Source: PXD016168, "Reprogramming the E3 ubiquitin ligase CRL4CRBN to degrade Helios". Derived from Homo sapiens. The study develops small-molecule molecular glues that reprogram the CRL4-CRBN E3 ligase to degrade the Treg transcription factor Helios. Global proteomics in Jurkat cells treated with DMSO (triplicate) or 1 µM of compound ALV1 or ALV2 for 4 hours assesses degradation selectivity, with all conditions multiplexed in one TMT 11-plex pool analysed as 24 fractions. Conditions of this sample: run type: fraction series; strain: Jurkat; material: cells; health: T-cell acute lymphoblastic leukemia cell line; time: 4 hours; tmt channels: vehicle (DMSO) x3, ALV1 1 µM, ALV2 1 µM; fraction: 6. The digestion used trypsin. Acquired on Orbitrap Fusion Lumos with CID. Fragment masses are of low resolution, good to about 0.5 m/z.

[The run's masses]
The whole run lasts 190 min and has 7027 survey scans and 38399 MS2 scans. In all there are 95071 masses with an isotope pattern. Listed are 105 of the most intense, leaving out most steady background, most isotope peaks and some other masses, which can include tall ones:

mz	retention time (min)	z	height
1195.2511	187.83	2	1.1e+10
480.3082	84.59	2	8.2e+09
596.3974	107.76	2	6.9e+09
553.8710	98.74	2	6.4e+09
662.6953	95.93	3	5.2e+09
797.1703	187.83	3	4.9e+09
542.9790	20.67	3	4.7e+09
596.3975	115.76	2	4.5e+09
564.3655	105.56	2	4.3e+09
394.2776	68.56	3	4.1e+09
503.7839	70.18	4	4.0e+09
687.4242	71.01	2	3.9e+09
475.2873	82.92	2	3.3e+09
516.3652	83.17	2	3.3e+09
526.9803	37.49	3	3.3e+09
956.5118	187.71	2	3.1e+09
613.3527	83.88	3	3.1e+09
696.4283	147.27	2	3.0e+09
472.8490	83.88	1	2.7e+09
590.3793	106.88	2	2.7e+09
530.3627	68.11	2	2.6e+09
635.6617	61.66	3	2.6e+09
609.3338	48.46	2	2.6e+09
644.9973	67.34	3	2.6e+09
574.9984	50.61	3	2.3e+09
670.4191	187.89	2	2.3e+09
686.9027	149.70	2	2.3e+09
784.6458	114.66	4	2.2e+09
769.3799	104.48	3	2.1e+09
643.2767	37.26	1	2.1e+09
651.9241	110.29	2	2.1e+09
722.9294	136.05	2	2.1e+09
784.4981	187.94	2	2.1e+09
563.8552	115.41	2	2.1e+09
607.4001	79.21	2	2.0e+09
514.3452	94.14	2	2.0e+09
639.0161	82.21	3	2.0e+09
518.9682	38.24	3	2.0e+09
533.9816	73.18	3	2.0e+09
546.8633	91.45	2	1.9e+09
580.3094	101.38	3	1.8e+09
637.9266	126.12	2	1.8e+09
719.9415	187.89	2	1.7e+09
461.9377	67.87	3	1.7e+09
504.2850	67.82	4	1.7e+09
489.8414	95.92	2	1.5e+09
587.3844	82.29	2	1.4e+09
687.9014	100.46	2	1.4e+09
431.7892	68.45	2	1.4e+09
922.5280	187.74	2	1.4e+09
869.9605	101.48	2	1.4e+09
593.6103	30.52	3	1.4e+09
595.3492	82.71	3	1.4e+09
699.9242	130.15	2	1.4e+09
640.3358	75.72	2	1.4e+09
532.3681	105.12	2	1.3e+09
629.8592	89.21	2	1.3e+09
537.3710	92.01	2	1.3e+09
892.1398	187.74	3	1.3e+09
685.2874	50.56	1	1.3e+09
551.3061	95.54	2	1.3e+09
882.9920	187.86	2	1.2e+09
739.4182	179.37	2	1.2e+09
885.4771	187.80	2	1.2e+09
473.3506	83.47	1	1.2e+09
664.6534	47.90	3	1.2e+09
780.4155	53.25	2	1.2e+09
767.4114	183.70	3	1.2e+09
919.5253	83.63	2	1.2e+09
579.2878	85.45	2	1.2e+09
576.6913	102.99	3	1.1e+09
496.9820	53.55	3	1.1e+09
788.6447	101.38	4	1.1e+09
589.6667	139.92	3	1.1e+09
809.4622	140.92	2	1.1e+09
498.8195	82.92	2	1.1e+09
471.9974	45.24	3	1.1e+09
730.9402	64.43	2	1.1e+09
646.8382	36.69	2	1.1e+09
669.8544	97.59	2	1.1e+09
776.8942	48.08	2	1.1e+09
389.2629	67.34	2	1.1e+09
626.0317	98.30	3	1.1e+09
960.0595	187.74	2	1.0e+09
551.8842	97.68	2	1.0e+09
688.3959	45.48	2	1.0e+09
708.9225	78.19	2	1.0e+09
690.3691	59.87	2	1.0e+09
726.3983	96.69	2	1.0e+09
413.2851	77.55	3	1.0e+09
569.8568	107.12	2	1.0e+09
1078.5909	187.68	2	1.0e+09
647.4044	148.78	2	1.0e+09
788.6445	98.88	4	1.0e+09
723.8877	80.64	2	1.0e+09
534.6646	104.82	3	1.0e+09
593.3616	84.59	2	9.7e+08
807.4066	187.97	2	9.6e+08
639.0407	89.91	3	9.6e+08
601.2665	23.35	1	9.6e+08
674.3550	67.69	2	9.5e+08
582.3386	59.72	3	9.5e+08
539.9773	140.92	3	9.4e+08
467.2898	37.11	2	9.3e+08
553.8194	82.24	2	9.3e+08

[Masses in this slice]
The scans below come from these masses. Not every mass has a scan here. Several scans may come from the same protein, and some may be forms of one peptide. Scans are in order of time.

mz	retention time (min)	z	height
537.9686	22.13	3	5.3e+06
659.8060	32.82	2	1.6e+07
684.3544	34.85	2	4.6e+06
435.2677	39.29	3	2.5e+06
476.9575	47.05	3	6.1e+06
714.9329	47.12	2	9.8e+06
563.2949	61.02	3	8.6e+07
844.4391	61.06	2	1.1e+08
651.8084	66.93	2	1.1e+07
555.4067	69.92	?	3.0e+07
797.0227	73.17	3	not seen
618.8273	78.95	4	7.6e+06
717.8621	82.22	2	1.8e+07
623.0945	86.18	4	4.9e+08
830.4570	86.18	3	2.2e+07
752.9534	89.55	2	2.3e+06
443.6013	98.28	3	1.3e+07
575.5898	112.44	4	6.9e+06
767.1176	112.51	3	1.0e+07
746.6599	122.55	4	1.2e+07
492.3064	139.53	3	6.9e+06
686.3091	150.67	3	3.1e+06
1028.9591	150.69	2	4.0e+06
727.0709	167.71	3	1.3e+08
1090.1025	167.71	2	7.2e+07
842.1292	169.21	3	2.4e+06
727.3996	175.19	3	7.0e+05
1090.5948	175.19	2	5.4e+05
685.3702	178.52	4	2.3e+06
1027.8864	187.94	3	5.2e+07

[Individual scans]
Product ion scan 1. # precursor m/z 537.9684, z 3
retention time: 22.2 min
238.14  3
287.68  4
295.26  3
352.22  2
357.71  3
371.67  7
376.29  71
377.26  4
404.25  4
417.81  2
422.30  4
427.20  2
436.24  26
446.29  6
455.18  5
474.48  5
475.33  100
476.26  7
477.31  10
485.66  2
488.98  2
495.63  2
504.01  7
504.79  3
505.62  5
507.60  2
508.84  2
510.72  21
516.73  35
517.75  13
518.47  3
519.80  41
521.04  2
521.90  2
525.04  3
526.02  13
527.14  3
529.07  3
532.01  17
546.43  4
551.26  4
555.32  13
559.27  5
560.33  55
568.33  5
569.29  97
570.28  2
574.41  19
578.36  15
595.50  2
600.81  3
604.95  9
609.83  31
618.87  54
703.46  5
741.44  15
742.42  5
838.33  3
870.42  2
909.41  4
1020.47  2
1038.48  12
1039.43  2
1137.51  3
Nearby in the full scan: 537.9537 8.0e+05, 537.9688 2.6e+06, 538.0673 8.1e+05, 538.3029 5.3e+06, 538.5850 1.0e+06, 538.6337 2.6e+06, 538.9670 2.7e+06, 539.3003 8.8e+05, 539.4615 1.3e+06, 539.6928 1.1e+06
Matches: {"TVHAGEVGSAEVVK[+229.1629]": "85%"}
From: Adenosine deaminase (ADA, P00813)
What each peak is:
* 376.29 = y1
* 475.33 = y2
* 238.14 = y2++
* 574.41 = y3
* 287.68 = y3++
* 703.46 = y4
* 352.22 = y4++
* 838.33 = b9
* 909.41 = b10
* 455.18 = b10++
* 1038.48 = b11
* 519.80 = b11++
* 1137.51 = b12
* 569.29 = b12++
* 618.87 = b13++
* 1020.47 = b11-H2O
* 510.72 = b11-H2O++
* 560.33 = b12-H2O++
* 609.83 = b13-H2O++
* 532.01 = prec-H2O+++
* 377.26 = y1 13C
* 476.26 = y2 13C
* 1039.43 = b11 13C

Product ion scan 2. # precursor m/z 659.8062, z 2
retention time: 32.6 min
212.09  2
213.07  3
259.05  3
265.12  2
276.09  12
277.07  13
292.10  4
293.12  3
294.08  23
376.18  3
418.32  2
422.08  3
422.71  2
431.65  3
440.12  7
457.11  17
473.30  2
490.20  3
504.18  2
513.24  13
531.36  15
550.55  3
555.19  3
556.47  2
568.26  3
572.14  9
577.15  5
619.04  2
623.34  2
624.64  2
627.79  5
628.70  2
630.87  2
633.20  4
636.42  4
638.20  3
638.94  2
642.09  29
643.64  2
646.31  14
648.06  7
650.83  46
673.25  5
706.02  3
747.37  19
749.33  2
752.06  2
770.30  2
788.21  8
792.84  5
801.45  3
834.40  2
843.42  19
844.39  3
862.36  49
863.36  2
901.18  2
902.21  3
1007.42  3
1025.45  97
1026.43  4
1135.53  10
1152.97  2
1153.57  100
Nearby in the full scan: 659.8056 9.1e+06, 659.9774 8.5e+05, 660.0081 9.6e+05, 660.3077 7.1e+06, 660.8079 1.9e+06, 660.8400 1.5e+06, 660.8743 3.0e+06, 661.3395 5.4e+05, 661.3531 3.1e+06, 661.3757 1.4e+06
Matches: {"[+229.1629]-STLDTDYQM[+15.9949]": "99%"}
From: Adenosine deaminase (ADA, P00813)
What each peak is:
* 294.08 = y2
* 457.11 = y3
* 572.14 = y4
* 673.25 = y5
* 788.21 = y6
* 418.32 = b2
* 531.36 = b3
* 646.31 = b4
* 747.37 = b5
* 862.36 = b6
* 1025.45 = b7
* 1153.57 = b8
* 276.09 = y2-H2O
* 277.07 = y2-NH3
* 440.12 = y3-NH3
* 555.19 = y4-NH3
* 770.30 = y6-H2O
* 513.24 = b3-H2O
* 1007.42 = b7-H2O
* 1135.53 = b8-H2O
* 650.83 = prec-H2O++
* 863.36 = b6 13C
* 1026.43 = b7 13C

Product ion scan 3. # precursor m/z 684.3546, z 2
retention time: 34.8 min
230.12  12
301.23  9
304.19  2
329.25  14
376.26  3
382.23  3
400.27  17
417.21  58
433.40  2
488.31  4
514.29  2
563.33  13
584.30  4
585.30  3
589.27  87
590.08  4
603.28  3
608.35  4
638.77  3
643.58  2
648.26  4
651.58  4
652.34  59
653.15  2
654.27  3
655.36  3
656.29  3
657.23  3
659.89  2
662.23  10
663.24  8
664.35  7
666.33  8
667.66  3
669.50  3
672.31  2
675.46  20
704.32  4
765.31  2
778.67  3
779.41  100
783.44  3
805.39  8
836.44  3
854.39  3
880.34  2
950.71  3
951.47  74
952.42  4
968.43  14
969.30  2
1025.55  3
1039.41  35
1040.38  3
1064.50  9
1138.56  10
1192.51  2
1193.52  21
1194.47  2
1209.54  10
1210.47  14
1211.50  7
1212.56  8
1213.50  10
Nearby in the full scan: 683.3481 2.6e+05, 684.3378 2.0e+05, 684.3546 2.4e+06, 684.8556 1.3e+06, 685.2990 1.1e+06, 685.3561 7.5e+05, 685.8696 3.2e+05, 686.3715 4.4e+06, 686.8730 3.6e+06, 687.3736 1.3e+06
Matches: {"[+229.1629]-VAYTDGDLER": "99%"}
From: Multifunctional protein CAD (CAD, P27708)
What each peak is:
* 304.19 = y2
* 417.21 = y3
* 589.27 = y5
* 704.32 = y6
* 805.39 = y7
* 968.43 = y8
* 1039.41 = y9
* 329.25 = b1
* 400.27 = b2
* 563.33 = b3
* 664.35 = b4
* 779.41 = b5
* 836.44 = b6
* 951.47 = b7
* 1064.50 = b8
* 1193.52 = b9
* 514.29 = y4-H2O
* 382.23 = b2-H2O
* 301.23 = a1
* 675.46 = prec-H2O++
* 590.08 = y5 13C
* 952.42 = b7 13C
* 969.30 = y8 13C
* 1040.38 = y9 13C
* 1194.47 = b9 13C

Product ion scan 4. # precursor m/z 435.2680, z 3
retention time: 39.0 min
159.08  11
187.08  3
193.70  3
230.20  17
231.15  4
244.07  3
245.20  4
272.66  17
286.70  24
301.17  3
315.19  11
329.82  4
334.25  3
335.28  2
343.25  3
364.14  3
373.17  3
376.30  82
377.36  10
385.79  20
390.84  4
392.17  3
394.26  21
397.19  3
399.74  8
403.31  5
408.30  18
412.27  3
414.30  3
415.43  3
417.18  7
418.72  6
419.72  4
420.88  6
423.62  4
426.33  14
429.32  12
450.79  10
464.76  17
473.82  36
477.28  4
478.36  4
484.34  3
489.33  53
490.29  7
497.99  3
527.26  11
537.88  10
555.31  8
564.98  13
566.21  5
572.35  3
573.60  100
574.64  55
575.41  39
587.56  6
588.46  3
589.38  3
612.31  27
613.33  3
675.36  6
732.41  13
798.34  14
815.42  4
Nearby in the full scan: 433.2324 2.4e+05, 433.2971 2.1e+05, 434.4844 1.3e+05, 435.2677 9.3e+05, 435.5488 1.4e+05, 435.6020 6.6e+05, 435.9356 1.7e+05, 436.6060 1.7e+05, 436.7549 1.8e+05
Matches: {"[+229.1629]-RGEGWLK[+229.1629]": "99%"}
From: DNA ligase 4 (LIG4, P49917)
What each peak is:
* 376.30 = y1
* 489.33 = y2
* 675.36 = y3
* 732.41 = y4
* 572.35 = b3
* 286.70 = b3++
* 315.19 = b4++
* 815.42 = b5
* 408.30 = b5++
* 464.76 = b6++
* 450.79 = y6-H2O++
* 426.33 = b2-NH3
* 555.31 = b3-NH3
* 429.32 = prec-H2O+++
* 159.08 = imm(W)
* 377.36 = y1 13C
* 490.29 = y2 13C

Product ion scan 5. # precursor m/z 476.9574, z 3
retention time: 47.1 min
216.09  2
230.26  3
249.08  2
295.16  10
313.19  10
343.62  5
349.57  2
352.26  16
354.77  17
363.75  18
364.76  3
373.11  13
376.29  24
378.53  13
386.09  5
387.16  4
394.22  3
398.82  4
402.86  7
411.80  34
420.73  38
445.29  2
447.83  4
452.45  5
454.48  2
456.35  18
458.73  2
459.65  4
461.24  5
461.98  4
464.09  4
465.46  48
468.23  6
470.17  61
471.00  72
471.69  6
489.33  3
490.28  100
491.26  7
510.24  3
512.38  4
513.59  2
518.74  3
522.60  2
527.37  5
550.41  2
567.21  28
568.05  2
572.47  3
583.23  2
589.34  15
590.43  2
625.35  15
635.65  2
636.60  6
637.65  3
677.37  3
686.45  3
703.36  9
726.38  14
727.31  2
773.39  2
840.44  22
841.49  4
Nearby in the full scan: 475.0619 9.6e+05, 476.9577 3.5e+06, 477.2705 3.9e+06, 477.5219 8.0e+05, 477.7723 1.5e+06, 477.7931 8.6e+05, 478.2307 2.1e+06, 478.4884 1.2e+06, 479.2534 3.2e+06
Matches: {"[+229.1629]-APNLTNVNK[+229.1629]": "99%"}
From: DNA ligase 4 (LIG4, P49917)
What each peak is:
* 376.29 = y1
* 490.28 = y2
* 589.34 = y3
* 295.16 = y3++
* 703.36 = y4
* 352.26 = y4++
* 402.86 = y5++
* 512.38 = b3
* 625.35 = b4
* 313.19 = b4++
* 726.38 = b5
* 363.75 = b5++
* 840.44 = b6
* 420.73 = b6++
* 470.17 = b7++
* 527.37 = b8++
* 354.77 = b5-H2O++
* 411.80 = b6-H2O++
* 471.00 = prec-H2O+++
* 491.26 = y2 13C
* 590.43 = y3 13C
* 727.31 = b5 13C
* 841.49 = b6 13C

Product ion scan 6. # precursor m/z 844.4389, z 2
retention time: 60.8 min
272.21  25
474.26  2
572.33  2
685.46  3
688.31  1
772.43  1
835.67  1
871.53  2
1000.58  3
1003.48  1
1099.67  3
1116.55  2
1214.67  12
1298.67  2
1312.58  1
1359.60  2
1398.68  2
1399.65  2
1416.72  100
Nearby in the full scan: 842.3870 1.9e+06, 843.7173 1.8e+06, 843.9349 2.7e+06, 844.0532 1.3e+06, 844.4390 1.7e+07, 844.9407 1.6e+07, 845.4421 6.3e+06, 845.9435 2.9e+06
Matches: {"[+229.1629]-VNEISVEVDSDPR": "99%"}
From: Multifunctional protein CAD (CAD, P27708)
What each peak is:
* 272.21 = y2
* 474.26 = y4
* 688.31 = y6
* 1003.48 = y9
* 1116.55 = y10
* 572.33 = b3
* 685.46 = b4
* 772.43 = b5
* 871.53 = b6
* 1000.58 = b7
* 1099.67 = b8
* 1214.67 = b9
* 1416.72 = b11
* 1398.68 = b11-H2O

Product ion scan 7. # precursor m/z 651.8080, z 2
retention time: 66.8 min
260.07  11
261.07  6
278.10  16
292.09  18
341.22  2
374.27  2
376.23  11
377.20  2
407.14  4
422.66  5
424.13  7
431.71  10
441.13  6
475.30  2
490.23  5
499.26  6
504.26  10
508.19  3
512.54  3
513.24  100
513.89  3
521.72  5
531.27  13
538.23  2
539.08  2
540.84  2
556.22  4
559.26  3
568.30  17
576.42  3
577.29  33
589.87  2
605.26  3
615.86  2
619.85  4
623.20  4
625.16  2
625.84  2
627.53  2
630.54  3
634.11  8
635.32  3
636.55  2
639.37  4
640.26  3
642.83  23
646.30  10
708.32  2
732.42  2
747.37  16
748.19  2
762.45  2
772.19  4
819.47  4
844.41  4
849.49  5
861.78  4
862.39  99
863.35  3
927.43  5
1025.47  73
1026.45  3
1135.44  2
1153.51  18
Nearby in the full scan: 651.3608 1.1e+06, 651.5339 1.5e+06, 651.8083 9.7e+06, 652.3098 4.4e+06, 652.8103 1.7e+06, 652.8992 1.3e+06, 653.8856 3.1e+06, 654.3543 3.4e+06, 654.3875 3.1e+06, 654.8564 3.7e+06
Relative to scan 2, the neutral mass is about 16.00 Da lighter. The peaks in common include that scan's b3, b4, b5, b6, b7 and b8. Shifted by that mass: scan 2's y2 to 278.10, y3 to 441.13, y4 to 556.22, y6 to 772.19.
Matches: {"[+229.1629]-STLDTDYQM": "99%"}
From: Adenosine deaminase (ADA, P00813)
What each peak is:
* 278.10 = y2
* 441.13 = y3
* 556.22 = y4
* 772.19 = y6
* 531.27 = b3
* 646.30 = b4
* 747.37 = b5
* 862.39 = b6
* 1025.47 = b7
* 1153.51 = b8
* 260.07 = y2-H2O
* 424.13 = y3-NH3
* 513.24 = b3-H2O
* 844.41 = b6-H2O
* 642.83 = prec-H2O++
* 748.19 = b5 13C
* 863.35 = b6 13C
* 1026.45 = b7 13C

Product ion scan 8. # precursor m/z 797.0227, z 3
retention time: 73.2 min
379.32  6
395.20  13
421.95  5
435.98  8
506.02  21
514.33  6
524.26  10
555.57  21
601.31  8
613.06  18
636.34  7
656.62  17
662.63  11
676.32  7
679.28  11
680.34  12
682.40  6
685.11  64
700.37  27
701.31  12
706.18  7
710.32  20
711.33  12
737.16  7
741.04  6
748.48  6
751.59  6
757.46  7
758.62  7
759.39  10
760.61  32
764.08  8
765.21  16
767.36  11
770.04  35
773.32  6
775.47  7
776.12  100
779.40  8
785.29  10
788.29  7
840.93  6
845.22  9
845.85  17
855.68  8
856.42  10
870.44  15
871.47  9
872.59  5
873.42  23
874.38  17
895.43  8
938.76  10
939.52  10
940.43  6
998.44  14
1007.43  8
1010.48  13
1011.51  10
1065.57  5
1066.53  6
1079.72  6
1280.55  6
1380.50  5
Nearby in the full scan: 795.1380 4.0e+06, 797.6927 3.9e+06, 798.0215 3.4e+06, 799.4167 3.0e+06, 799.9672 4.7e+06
Matches: {"[+229.1629]-M[+15.9949]HSVGIC[+47.9847]GSDVHYWEYGR": "80%"}
From: Sorbitol dehydrogenase (SORD, Q00796), if the peptide is right
What each peak is:
* 395.20 = y3
* 524.26 = y4
* 710.32 = y5
* 873.42 = y6
* 1010.48 = y7
* 506.02 = y7++
* 613.06 = y9++
* 656.62 = y10++
* 685.11 = y11++
* 760.61 = y12++
* 845.85 = y14++
* 938.76 = y16++
* 1007.43 = y17++
* 514.33 = b2
* 601.31 = b3
* 700.37 = b4
* 757.46 = b5
* 379.32 = b5++
* 870.44 = b6
* 435.98 = b6++
* 1280.55 = b10
* 1079.72 = b16++
* 856.42 = y6-NH3
* 682.40 = b4-H2O
* 701.31 = b4 13C
* 711.33 = y5 13C
* 871.47 = b6 13C
* 1011.51 = y7 13C

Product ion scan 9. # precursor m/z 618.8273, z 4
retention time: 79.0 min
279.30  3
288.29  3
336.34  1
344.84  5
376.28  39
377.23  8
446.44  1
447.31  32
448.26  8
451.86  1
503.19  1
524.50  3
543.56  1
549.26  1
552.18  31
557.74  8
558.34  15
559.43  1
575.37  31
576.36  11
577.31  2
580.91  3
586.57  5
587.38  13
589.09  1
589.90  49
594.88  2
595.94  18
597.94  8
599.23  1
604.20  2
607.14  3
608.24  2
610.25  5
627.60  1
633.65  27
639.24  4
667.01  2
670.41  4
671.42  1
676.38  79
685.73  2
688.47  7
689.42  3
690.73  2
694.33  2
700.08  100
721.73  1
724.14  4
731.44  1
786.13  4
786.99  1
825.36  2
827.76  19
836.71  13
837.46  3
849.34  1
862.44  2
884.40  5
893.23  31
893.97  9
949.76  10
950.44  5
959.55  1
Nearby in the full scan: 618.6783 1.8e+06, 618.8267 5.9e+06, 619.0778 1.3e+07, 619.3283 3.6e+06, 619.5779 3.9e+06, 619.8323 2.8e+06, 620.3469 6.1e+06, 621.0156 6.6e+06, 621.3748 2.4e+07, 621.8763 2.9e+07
Matches: {"[+229.1629]-WYHGHMSGGQAETLLQAK[+229.1629]": "99%"}
From: Tyrosine-protein phosphatase non-receptor type 6 (PTPN6, P29350)
What each peak is:
* 376.28 = y1
* 447.31 = y2
* 575.37 = y3
* 288.29 = y3++
* 344.84 = y4++
* 786.13 = b12++
* 836.71 = b13++
* 893.23 = b14++
* 595.94 = b14+++
* 949.76 = b15++
* 633.65 = b15+++
* 676.38 = b16+++
* 700.08 = b17+++
* 552.18 = y8++ or b13-H2O+++
* 558.34 = y3-NH3 or b13+++
* 827.76 = b13-H2O++ or b13-NH3++
* 377.23 = y1 13C
* 448.26 = y2 13C
* 576.36 = y3 13C

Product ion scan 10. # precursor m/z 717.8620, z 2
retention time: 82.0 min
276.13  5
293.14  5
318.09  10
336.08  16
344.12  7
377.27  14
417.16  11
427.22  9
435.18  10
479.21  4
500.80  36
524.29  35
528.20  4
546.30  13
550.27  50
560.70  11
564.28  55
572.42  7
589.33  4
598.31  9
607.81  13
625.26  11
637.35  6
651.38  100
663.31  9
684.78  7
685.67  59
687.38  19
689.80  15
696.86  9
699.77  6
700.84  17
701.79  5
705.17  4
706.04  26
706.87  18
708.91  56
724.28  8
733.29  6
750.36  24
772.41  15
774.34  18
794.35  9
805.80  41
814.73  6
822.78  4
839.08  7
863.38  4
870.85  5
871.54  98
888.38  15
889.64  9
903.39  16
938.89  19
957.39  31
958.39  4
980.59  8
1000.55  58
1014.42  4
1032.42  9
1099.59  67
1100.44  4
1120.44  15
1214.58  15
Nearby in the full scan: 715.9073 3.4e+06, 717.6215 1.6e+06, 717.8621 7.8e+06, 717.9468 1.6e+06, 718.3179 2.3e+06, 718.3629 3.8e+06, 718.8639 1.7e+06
Compared with scan 6, the neutral mass is about 253.15 Da lighter. Shared peaks include scan 6's b3, b5, b6, b7, b8 and b9. Shifted by that mass: scan 6's y6 to 435.18 (y4 here), y9 to 750.36 (y7 here), y10 to 863.38 (y8 here).
Matches: {"[+229.1629]-VNEISVEVDSD": "99%"}
From: Multifunctional protein CAD (CAD, P27708)
What each peak is:
* 336.08 = y3
* 435.18 = y4
* 564.28 = y5
* 663.31 = y6
* 750.36 = y7
* 863.38 = y8
* 572.42 = b3
* 772.41 = b5
* 871.54 = b6
* 1000.55 = b7
* 1099.59 = b8
* 1214.58 = b9
* 318.09 = y3-H2O
* 417.16 = y4-H2O
* 546.30 = y5-H2O
* 708.91 = prec-H2O++
* 1100.44 = b8 13C

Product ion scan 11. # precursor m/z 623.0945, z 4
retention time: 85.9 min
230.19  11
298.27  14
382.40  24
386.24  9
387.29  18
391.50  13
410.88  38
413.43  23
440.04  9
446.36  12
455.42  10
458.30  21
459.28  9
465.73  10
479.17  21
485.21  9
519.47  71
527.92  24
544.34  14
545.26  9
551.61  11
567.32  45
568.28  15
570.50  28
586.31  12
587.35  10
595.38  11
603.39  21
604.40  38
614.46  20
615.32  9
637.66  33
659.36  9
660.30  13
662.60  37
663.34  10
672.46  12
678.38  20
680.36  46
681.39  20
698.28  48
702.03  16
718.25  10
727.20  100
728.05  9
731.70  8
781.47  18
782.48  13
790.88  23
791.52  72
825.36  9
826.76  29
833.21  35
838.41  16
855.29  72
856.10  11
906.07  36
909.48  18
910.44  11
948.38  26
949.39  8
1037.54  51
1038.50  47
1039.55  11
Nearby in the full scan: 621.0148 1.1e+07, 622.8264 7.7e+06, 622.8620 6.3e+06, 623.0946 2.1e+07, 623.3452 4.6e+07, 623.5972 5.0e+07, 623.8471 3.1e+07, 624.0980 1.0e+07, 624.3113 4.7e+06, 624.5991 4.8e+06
Matches: {"[+229.1629]-SSYLTGAWK[+229.1629]PDTEHAVIR": "99%"}
From: Adenosine deaminase (ADA, P00813)
What each peak is:
* 387.29 = y3
* 458.30 = y4
* 595.38 = y5
* 825.36 = y7
* 413.43 = y7++
* 1037.54 = y9
* 519.47 = y9++
* 698.28 = y10++
* 790.88 = y11++
* 527.92 = y11+++
* 826.76 = y12++
* 855.29 = y13++
* 604.40 = y14+++
* 567.32 = b3
* 680.36 = b4
* 781.47 = b5
* 838.41 = b6
* 909.48 = b7
* 727.20 = b9++
* 833.21 = b11++
* 948.38 = b13++
* 386.24 = b2-H2O
* 568.28 = b3 13C
* 681.39 = b4 13C
* 910.44 = b7 13C

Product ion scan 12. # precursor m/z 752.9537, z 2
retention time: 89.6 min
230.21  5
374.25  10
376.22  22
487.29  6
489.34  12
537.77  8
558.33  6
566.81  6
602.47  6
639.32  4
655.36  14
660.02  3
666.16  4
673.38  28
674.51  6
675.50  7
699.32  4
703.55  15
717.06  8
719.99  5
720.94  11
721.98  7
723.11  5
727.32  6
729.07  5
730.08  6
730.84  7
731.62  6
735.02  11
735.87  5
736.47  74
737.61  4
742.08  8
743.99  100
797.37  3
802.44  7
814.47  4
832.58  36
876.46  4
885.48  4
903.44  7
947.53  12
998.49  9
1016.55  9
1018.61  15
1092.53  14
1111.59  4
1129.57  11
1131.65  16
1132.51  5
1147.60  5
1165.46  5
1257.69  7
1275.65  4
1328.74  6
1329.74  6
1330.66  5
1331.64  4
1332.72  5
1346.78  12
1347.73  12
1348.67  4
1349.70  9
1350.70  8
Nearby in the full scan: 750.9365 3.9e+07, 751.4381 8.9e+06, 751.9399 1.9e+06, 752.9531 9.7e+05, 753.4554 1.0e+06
Matches: {"[+229.1629]-SGLADETLLK[+229.1629]": "40%", "[+229.1629]-SGLDAETLLK[+229.1629]": "35%"}
The order of two neighbouring residues is in doubt.
What each peak is (top candidate):
* 376.22 = y1
* 489.34 = y2
* 602.47 = y3
* 703.55 = y4
* 832.58 = y5
* 947.53 = y6
* 1018.61 = y7
* 1131.65 = y8
* 374.25 = b2
* 487.29 = b3
* 558.33 = b4
* 673.38 = b5
* 802.44 = b6
* 903.44 = b7
* 1016.55 = b8
* 1129.57 = b9
* 814.47 = y5-H2O
* 655.36 = b5-H2O
* 885.48 = b7-H2O
* 998.49 = b8-H2O
* 1111.59 = b9-H2O
* 743.99 = prec-H2O++
* 674.51 = b5 13C
* 1132.51 = y8 13C

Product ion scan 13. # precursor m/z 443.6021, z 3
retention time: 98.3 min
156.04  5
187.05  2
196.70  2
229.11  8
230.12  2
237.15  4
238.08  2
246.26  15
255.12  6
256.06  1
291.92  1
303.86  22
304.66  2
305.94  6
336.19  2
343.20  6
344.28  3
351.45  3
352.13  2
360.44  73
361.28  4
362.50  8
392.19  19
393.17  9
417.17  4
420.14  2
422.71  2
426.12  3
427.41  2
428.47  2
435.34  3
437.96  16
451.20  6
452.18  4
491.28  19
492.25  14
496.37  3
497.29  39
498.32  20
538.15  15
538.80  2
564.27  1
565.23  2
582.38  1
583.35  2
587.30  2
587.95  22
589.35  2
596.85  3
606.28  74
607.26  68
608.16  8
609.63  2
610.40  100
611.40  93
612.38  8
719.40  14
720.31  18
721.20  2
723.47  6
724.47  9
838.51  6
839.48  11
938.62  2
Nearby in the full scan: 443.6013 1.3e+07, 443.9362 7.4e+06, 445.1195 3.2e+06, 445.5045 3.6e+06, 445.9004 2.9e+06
Matches: {"[+229.1629]-LPGLIDVHVH": "99%"}
From: Multifunctional protein CAD (CAD, P27708)
What each peak is:
* 156.04 = y1
* 255.12 = y2
* 392.19 = y3
* 491.28 = y4
* 246.26 = y4++
* 606.28 = y5
* 303.86 = y5++
* 719.40 = y6
* 360.44 = y6++
* 343.20 = b1
* 497.29 = b3
* 610.40 = b4
* 723.47 = b5
* 838.51 = b6
* 538.15 = b8++
* 587.30 = b9++
* 237.15 = y2-H2O
* 437.96 = prec-H2O+++

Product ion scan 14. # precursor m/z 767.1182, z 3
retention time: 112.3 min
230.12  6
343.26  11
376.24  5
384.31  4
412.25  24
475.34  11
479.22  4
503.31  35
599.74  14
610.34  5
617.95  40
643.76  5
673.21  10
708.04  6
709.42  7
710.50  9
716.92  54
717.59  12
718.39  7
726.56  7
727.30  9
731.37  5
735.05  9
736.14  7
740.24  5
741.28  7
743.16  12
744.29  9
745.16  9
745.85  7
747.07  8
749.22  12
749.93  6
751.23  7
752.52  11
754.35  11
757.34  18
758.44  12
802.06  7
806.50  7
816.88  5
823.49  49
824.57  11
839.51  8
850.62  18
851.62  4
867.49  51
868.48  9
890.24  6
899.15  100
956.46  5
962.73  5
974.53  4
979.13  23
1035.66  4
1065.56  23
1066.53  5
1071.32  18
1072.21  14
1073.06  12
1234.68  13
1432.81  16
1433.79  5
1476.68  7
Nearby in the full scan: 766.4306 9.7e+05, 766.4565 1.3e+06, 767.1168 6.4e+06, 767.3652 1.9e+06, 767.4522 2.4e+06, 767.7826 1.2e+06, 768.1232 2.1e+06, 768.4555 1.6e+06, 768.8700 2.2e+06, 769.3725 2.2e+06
Matches: {"[+229.1629]-LC[+57.0215]PPGIPTPGSGLPPPRK[+229.1629]": "99%"}
From: Multifunctional protein CAD (CAD, P27708)
What each peak is:
* 376.24 = y1
* 726.56 = y4
* 823.49 = y5
* 1234.68 = y10
* 617.95 = y10++
* 1432.81 = y12
* 716.92 = y12++
* 802.06 = y14++
* 850.62 = y15++
* 899.15 = y16++
* 599.74 = y16+++
* 979.13 = y17++
* 343.26 = b1
* 503.31 = b2
* 754.35 = b5
* 867.49 = b6
* 1065.56 = b8
* 610.34 = b10++
* 1476.68 = b13
* 962.73 = b17++
* 709.42 = y4-NH3
* 806.50 = y5-NH3
* 708.04 = y12-H2O++
* 475.34 = a2
* 839.51 = a6
* 412.25 = y5++ or y10+++
* 824.57 = y5 13C
* 868.48 = b6 13C
* 1066.53 = b8 13C
* 1433.79 = y12 13C

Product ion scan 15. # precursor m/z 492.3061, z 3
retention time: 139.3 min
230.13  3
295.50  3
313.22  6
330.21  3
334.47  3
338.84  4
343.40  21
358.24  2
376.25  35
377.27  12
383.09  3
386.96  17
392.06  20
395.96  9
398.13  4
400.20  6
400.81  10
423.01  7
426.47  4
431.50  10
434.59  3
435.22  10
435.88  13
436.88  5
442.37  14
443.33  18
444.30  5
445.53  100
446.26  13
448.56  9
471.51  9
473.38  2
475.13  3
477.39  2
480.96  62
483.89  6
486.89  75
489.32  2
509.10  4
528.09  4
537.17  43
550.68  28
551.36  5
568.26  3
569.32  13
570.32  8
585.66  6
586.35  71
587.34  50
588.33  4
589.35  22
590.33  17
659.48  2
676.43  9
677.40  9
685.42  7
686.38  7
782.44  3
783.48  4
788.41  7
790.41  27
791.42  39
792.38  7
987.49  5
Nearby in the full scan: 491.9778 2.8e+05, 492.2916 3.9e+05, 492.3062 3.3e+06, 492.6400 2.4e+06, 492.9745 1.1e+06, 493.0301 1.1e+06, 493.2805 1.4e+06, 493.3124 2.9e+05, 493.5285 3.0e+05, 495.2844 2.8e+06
Matches: {"[+229.1629]-LRSVSPTEK[+229.1629]": "30%"}
From: Cardiomyopathy-associated protein 5 (CMYA5, Q8N3K9), if the peptide is right
What each peak is:
* 376.25 = y1
* 790.41 = y5
* 395.96 = y5++
* 445.53 = y6++
* 586.35 = b3
* 685.42 = b4
* 435.22 = b6++
* 550.68 = b8++
* 358.24 = y1-H2O
* 589.35 = y3-NH3
* 568.26 = b3-H2O
* 569.32 = b3-NH3
* 386.96 = b5++ or y5-H2O++
* 377.27 = y1 13C

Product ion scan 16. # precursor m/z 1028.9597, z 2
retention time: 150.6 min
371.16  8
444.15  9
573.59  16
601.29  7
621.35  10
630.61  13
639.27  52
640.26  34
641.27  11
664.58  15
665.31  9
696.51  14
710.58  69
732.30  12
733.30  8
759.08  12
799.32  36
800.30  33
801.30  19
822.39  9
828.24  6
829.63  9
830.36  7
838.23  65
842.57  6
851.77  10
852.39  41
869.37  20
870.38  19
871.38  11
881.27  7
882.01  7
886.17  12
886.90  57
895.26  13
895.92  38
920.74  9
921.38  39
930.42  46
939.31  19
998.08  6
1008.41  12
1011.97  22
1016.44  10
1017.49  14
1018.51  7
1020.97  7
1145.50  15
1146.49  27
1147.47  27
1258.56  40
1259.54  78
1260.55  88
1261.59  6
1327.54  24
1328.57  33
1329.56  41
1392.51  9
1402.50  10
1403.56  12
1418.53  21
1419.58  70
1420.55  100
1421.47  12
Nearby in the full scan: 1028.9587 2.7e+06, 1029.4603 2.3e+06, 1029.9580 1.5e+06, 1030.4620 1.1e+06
Matches: {"[+229.1629]-QENMHFEIC[+57.0215]PWSSY": "99%"}
From: Adenosine deaminase (ADA, P00813)
What each peak is:
* 639.27 = y5
* 799.32 = y6
* 601.29 = b3
* 732.30 = b4
* 869.37 = b5
* 1016.44 = b6
* 1145.50 = b7
* 1258.56 = b8
* 1418.53 = b9
* 852.39 = b5-NH3

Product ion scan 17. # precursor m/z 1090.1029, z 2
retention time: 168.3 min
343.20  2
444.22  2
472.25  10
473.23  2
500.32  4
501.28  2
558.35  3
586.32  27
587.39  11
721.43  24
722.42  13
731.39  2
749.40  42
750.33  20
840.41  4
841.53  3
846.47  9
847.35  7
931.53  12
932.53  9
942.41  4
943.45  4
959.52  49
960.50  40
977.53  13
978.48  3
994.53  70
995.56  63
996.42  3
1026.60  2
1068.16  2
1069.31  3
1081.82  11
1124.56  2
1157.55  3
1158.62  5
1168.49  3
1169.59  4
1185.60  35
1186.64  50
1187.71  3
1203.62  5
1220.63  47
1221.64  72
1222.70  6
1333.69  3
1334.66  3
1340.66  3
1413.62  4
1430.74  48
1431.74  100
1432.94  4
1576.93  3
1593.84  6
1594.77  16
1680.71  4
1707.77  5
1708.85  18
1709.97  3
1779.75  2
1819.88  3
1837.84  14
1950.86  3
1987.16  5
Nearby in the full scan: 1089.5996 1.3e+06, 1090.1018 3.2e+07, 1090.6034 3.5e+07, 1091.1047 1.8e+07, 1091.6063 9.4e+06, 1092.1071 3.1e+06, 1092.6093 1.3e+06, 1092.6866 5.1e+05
Matches: {"[+229.1629]-LENYPIPEPGPNEVLLR": "99%"}
From: Sorbitol dehydrogenase (SORD, Q00796)
What each peak is:
* 500.32 = y4
* 840.41 = y7
* 994.53 = y9
* 1220.63 = y11
* 1333.69 = y12
* 1430.74 = y13
* 1593.84 = y14
* 1707.77 = y15
* 343.20 = b1
* 472.25 = b2
* 586.32 = b3
* 749.40 = b4
* 846.47 = b5
* 959.52 = b6
* 1185.60 = b8
* 977.53 = y9-NH3
* 1203.62 = y11-NH3
* 1576.93 = y14-NH3
* 1819.88 = y16-NH3
* 731.39 = b4-H2O
* 942.41 = b6-NH3
* 1168.49 = b8-NH3
* 1987.16 = b16-H2O
* 444.22 = a2
* 558.35 = a3
* 721.43 = a4
* 931.53 = a6
* 1157.55 = a8
* 1081.82 = prec-NH3++
* 473.23 = b2 13C
* 587.39 = b3 13C
* 750.33 = b4 13C
* 978.48 = y9-NH3 13C

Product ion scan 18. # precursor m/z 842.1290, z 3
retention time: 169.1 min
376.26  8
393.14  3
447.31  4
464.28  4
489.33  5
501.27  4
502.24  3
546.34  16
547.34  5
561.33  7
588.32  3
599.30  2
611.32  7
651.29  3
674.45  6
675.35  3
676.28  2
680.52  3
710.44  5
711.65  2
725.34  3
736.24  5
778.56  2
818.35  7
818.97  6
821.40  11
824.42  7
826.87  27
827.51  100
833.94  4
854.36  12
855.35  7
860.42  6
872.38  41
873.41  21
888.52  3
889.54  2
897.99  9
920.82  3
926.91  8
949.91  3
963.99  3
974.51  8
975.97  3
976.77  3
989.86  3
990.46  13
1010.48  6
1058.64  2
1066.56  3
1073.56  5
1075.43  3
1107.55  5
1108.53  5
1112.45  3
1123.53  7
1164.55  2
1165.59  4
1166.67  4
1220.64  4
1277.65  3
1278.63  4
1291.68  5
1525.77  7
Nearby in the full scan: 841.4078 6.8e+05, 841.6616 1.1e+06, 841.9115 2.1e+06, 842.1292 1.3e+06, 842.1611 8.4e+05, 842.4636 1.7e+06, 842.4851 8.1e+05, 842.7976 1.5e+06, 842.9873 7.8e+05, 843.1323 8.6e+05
Matches: {"TAEPAESSVPPVTSIGIDNLGLK[+229.1629]": "99%"}
From: Solute carrier family 35 member F2 (SLC35F2, Q8IXU6)
What each peak is:
* 376.26 = y1
* 489.33 = y2
* 546.34 = y3
* 888.52 = y6
* 1058.64 = y8
* 680.52 = y11++
* 778.56 = y13++
* 826.87 = y14++
* 599.30 = b6
* 872.38 = b9
* 1066.56 = b11
* 1165.59 = b12
* 990.46 = b20++
* 854.36 = b9-H2O
* 547.34 = y3 13C
* 855.35 = b9-H2O 13C
* 873.41 = b9 13C

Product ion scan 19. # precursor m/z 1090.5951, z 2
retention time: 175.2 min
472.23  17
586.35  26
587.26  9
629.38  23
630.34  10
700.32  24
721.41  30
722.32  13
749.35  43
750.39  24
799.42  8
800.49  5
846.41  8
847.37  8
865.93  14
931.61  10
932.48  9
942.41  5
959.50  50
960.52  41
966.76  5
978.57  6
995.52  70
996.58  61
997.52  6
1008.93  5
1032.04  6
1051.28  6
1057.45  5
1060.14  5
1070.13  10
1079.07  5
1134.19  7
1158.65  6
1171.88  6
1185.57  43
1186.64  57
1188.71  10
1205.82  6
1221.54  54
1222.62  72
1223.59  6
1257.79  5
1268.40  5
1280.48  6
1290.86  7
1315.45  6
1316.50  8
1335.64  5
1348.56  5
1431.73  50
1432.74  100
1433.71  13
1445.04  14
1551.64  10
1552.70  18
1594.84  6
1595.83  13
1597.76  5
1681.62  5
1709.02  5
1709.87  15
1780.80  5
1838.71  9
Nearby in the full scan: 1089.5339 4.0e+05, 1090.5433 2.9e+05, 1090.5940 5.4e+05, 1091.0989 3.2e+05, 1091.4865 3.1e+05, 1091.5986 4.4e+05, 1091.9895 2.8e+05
Against scan 17, the neutral mass is about 0.98 Da heavier. The peaks in common include scan 17's b2, b3, b4, b5, b6 and b8.
Matches: {"[+229.1629]-LENYPIPEPGPN[+0.9840]EVLLR": "90%"}
From: Sorbitol dehydrogenase (SORD, Q00796)
What each peak is:
* 629.38 = y5
* 995.52 = y9
* 1221.54 = y11
* 1431.73 = y13
* 1594.84 = y14
* 472.23 = b2
* 586.35 = b3
* 749.35 = b4
* 846.41 = b5
* 959.50 = b6
* 1185.57 = b8
* 1551.64 = b12
* 978.57 = y9-NH3
* 942.41 = b6-NH3
* 721.41 = a4
* 931.61 = a6
* 587.26 = b3 13C
* 630.34 = y5 13C
* 750.39 = b4 13C

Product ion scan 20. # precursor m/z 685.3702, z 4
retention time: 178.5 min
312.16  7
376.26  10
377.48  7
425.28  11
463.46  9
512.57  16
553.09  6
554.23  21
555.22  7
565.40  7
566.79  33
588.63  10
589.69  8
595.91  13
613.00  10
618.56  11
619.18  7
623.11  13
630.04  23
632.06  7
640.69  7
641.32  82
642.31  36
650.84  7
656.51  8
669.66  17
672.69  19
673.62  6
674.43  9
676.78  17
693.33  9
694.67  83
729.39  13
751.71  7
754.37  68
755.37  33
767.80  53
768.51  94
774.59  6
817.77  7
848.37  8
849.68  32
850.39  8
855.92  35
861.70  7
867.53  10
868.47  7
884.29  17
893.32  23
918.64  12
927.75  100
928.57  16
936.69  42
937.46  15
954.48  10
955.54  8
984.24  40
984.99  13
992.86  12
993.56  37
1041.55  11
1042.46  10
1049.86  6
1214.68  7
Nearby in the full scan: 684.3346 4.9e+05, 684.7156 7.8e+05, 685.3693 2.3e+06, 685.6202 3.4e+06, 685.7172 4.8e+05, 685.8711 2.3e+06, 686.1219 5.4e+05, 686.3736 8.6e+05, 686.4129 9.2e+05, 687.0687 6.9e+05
Matches: {"[+229.1629]-YK[+229.1629]PPNAEEFYSSLISEIHR": "99%"}
From: FAST kinase domain-containing protein 5, mitochondrial (FASTKD5, Q7L8L6)
What each peak is:
* 312.16 = y2
* 425.28 = y3
* 554.23 = y4
* 641.32 = y5
* 754.37 = y6
* 867.53 = y7
* 954.48 = y8
* 1041.55 = y9
* 676.78 = y11++
* 565.40 = b6++
* 630.04 = b7++
* 694.67 = b8++
* 767.80 = b9++
* 849.68 = b10++
* 893.32 = b11++
* 936.69 = b12++
* 992.86 = b13++
* 1049.86 = b14++
* 850.39 = y7-NH3
* 984.24 = b13-H2O++
* 555.22 = y4 13C
* 642.31 = y5 13C
* 755.37 = y6 13C

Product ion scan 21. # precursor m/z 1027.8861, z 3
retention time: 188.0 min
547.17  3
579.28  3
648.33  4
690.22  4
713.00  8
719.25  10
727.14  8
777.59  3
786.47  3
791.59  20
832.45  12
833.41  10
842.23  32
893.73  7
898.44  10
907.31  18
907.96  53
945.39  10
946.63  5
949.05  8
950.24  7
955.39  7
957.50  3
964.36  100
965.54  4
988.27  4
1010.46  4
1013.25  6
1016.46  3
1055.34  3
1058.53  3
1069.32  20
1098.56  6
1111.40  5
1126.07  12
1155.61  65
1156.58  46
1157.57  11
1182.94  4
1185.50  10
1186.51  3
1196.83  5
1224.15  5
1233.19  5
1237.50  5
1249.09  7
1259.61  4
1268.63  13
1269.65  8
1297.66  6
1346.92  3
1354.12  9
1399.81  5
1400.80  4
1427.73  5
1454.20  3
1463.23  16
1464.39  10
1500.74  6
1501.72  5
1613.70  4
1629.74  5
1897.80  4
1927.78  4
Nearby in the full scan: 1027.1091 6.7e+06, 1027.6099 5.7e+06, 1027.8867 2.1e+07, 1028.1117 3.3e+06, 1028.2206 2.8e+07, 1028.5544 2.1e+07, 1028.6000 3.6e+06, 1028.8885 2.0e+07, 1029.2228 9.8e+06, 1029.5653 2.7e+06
Matches: {"[+229.1629]-C[+57.0215]GSRPPPGFPGLETMLPLLLTAVSEGR": "99%"}
From: Multifunctional protein CAD (CAD, P27708)
What each peak is:
* 547.17 = y5
* 719.25 = y7
* 832.45 = y8
* 945.39 = y9
* 1058.53 = y10
* 1155.61 = y11
* 1268.63 = y12
* 1399.81 = y13
* 1500.74 = y14
* 1629.74 = y15
* 949.05 = y18++
* 1196.83 = y23++
* 1346.92 = y26++
* 690.22 = b4
* 1185.50 = b9
* 727.14 = b12++
* 791.59 = b13++
* 842.23 = b14++
* 907.31 = b15++
* 1069.32 = b18++
* 1126.07 = b19++
* 1454.20 = b26++
* 1010.46 = a8
* 898.44 = b15-H2O++ or y26+++
* 964.36 = b16++ or b7-NH3
* 1156.58 = y11 13C
* 1186.51 = b9 13C
* 1269.65 = y12 13C
* 1400.80 = y13 13C
* 1501.72 = y14 13C

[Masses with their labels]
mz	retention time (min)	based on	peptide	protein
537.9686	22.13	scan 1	TVHAGEVGSAEVVK[+229.1629]	ADA
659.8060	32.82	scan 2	[+229.1629]-STLDTDYQM[+15.9949]	ADA
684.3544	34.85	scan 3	[+229.1629]-VAYTDGDLER	CAD
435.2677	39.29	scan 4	[+229.1629]-RGEGWLK[+229.1629]	LIG4
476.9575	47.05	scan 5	[+229.1629]-APNLTNVNK[+229.1629]	LIG4
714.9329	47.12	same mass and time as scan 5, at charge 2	[+229.1629]-APNLTNVNK[+229.1629]	LIG4
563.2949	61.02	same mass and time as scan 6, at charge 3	[+229.1629]-VNEISVEVDSDPR	CAD
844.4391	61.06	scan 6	[+229.1629]-VNEISVEVDSDPR	CAD
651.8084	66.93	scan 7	[+229.1629]-STLDTDYQM	ADA
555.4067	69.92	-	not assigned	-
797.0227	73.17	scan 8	[+229.1629]-M[+15.9949]HSVGIC[+47.9847]GSDVHYWEYGR (uncertain)	SORD, if the peptide is right
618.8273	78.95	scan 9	[+229.1629]-WYHGHMSGGQAETLLQAK[+229.1629]	PTPN6
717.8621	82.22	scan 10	[+229.1629]-VNEISVEVDSD	CAD
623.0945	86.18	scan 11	[+229.1629]-SSYLTGAWK[+229.1629]PDTEHAVIR	ADA
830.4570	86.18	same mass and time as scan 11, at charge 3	[+229.1629]-SSYLTGAWK[+229.1629]PDTEHAVIR	ADA
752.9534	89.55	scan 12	[+229.1629]-SGLADETLLK[+229.1629] (only a guess)	-
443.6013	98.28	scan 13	[+229.1629]-LPGLIDVHVH	CAD
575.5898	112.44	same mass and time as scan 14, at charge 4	[+229.1629]-LC[+57.0215]PPGIPTPGSGLPPPRK[+229.1629]	CAD
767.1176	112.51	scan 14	[+229.1629]-LC[+57.0215]PPGIPTPGSGLPPPRK[+229.1629]	CAD
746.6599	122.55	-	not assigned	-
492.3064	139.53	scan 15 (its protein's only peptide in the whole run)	[+229.1629]-LRSVSPTEK[+229.1629] (only a guess)	CMYA5, if the peptide is right (rests on one peptide)
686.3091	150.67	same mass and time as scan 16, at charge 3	[+229.1629]-QENMHFEIC[+57.0215]PWSSY	ADA
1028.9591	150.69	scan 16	[+229.1629]-QENMHFEIC[+57.0215]PWSSY	ADA
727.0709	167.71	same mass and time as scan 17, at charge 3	[+229.1629]-LENYPIPEPGPNEVLLR	SORD
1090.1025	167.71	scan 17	[+229.1629]-LENYPIPEPGPNEVLLR	SORD
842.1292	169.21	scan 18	TAEPAESSVPPVTSIGIDNLGLK[+229.1629]	SLC35F2
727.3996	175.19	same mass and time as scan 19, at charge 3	[+229.1629]-LENYPIPEPGPN[+0.9840]EVLLR	SORD
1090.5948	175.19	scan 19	[+229.1629]-LENYPIPEPGPN[+0.9840]EVLLR	SORD
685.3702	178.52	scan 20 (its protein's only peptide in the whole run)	[+229.1629]-YK[+229.1629]PPNAEEFYSSLISEIHR	FASTKD5 (rests on one peptide)
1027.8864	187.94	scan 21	[+229.1629]-C[+57.0215]GSRPPPGFPGLETMLPLLLTAVSEGR	CAD

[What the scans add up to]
- Scans 1, 2, 7, 11 and 16: 4 peptides of Adenosine deaminase (ADA, P00813). These scans cover residues 212-225, 254-282 and 302-310 of its 363 residues.
- Scans 3, 6, 10, 13, 14 and 21: 6 peptides of Multifunctional protein CAD (CAD, P27708). These scans cover residues 378-395, 1100-1109, 1464-1473, 1696-1722 and 2188-2200 of its 2225 residues.
- Scans 4 and 5: 2 peptides of DNA ligase 4 (LIG4, P49917). These scans cover residues 443-449 and 646-654 of its 911 residues.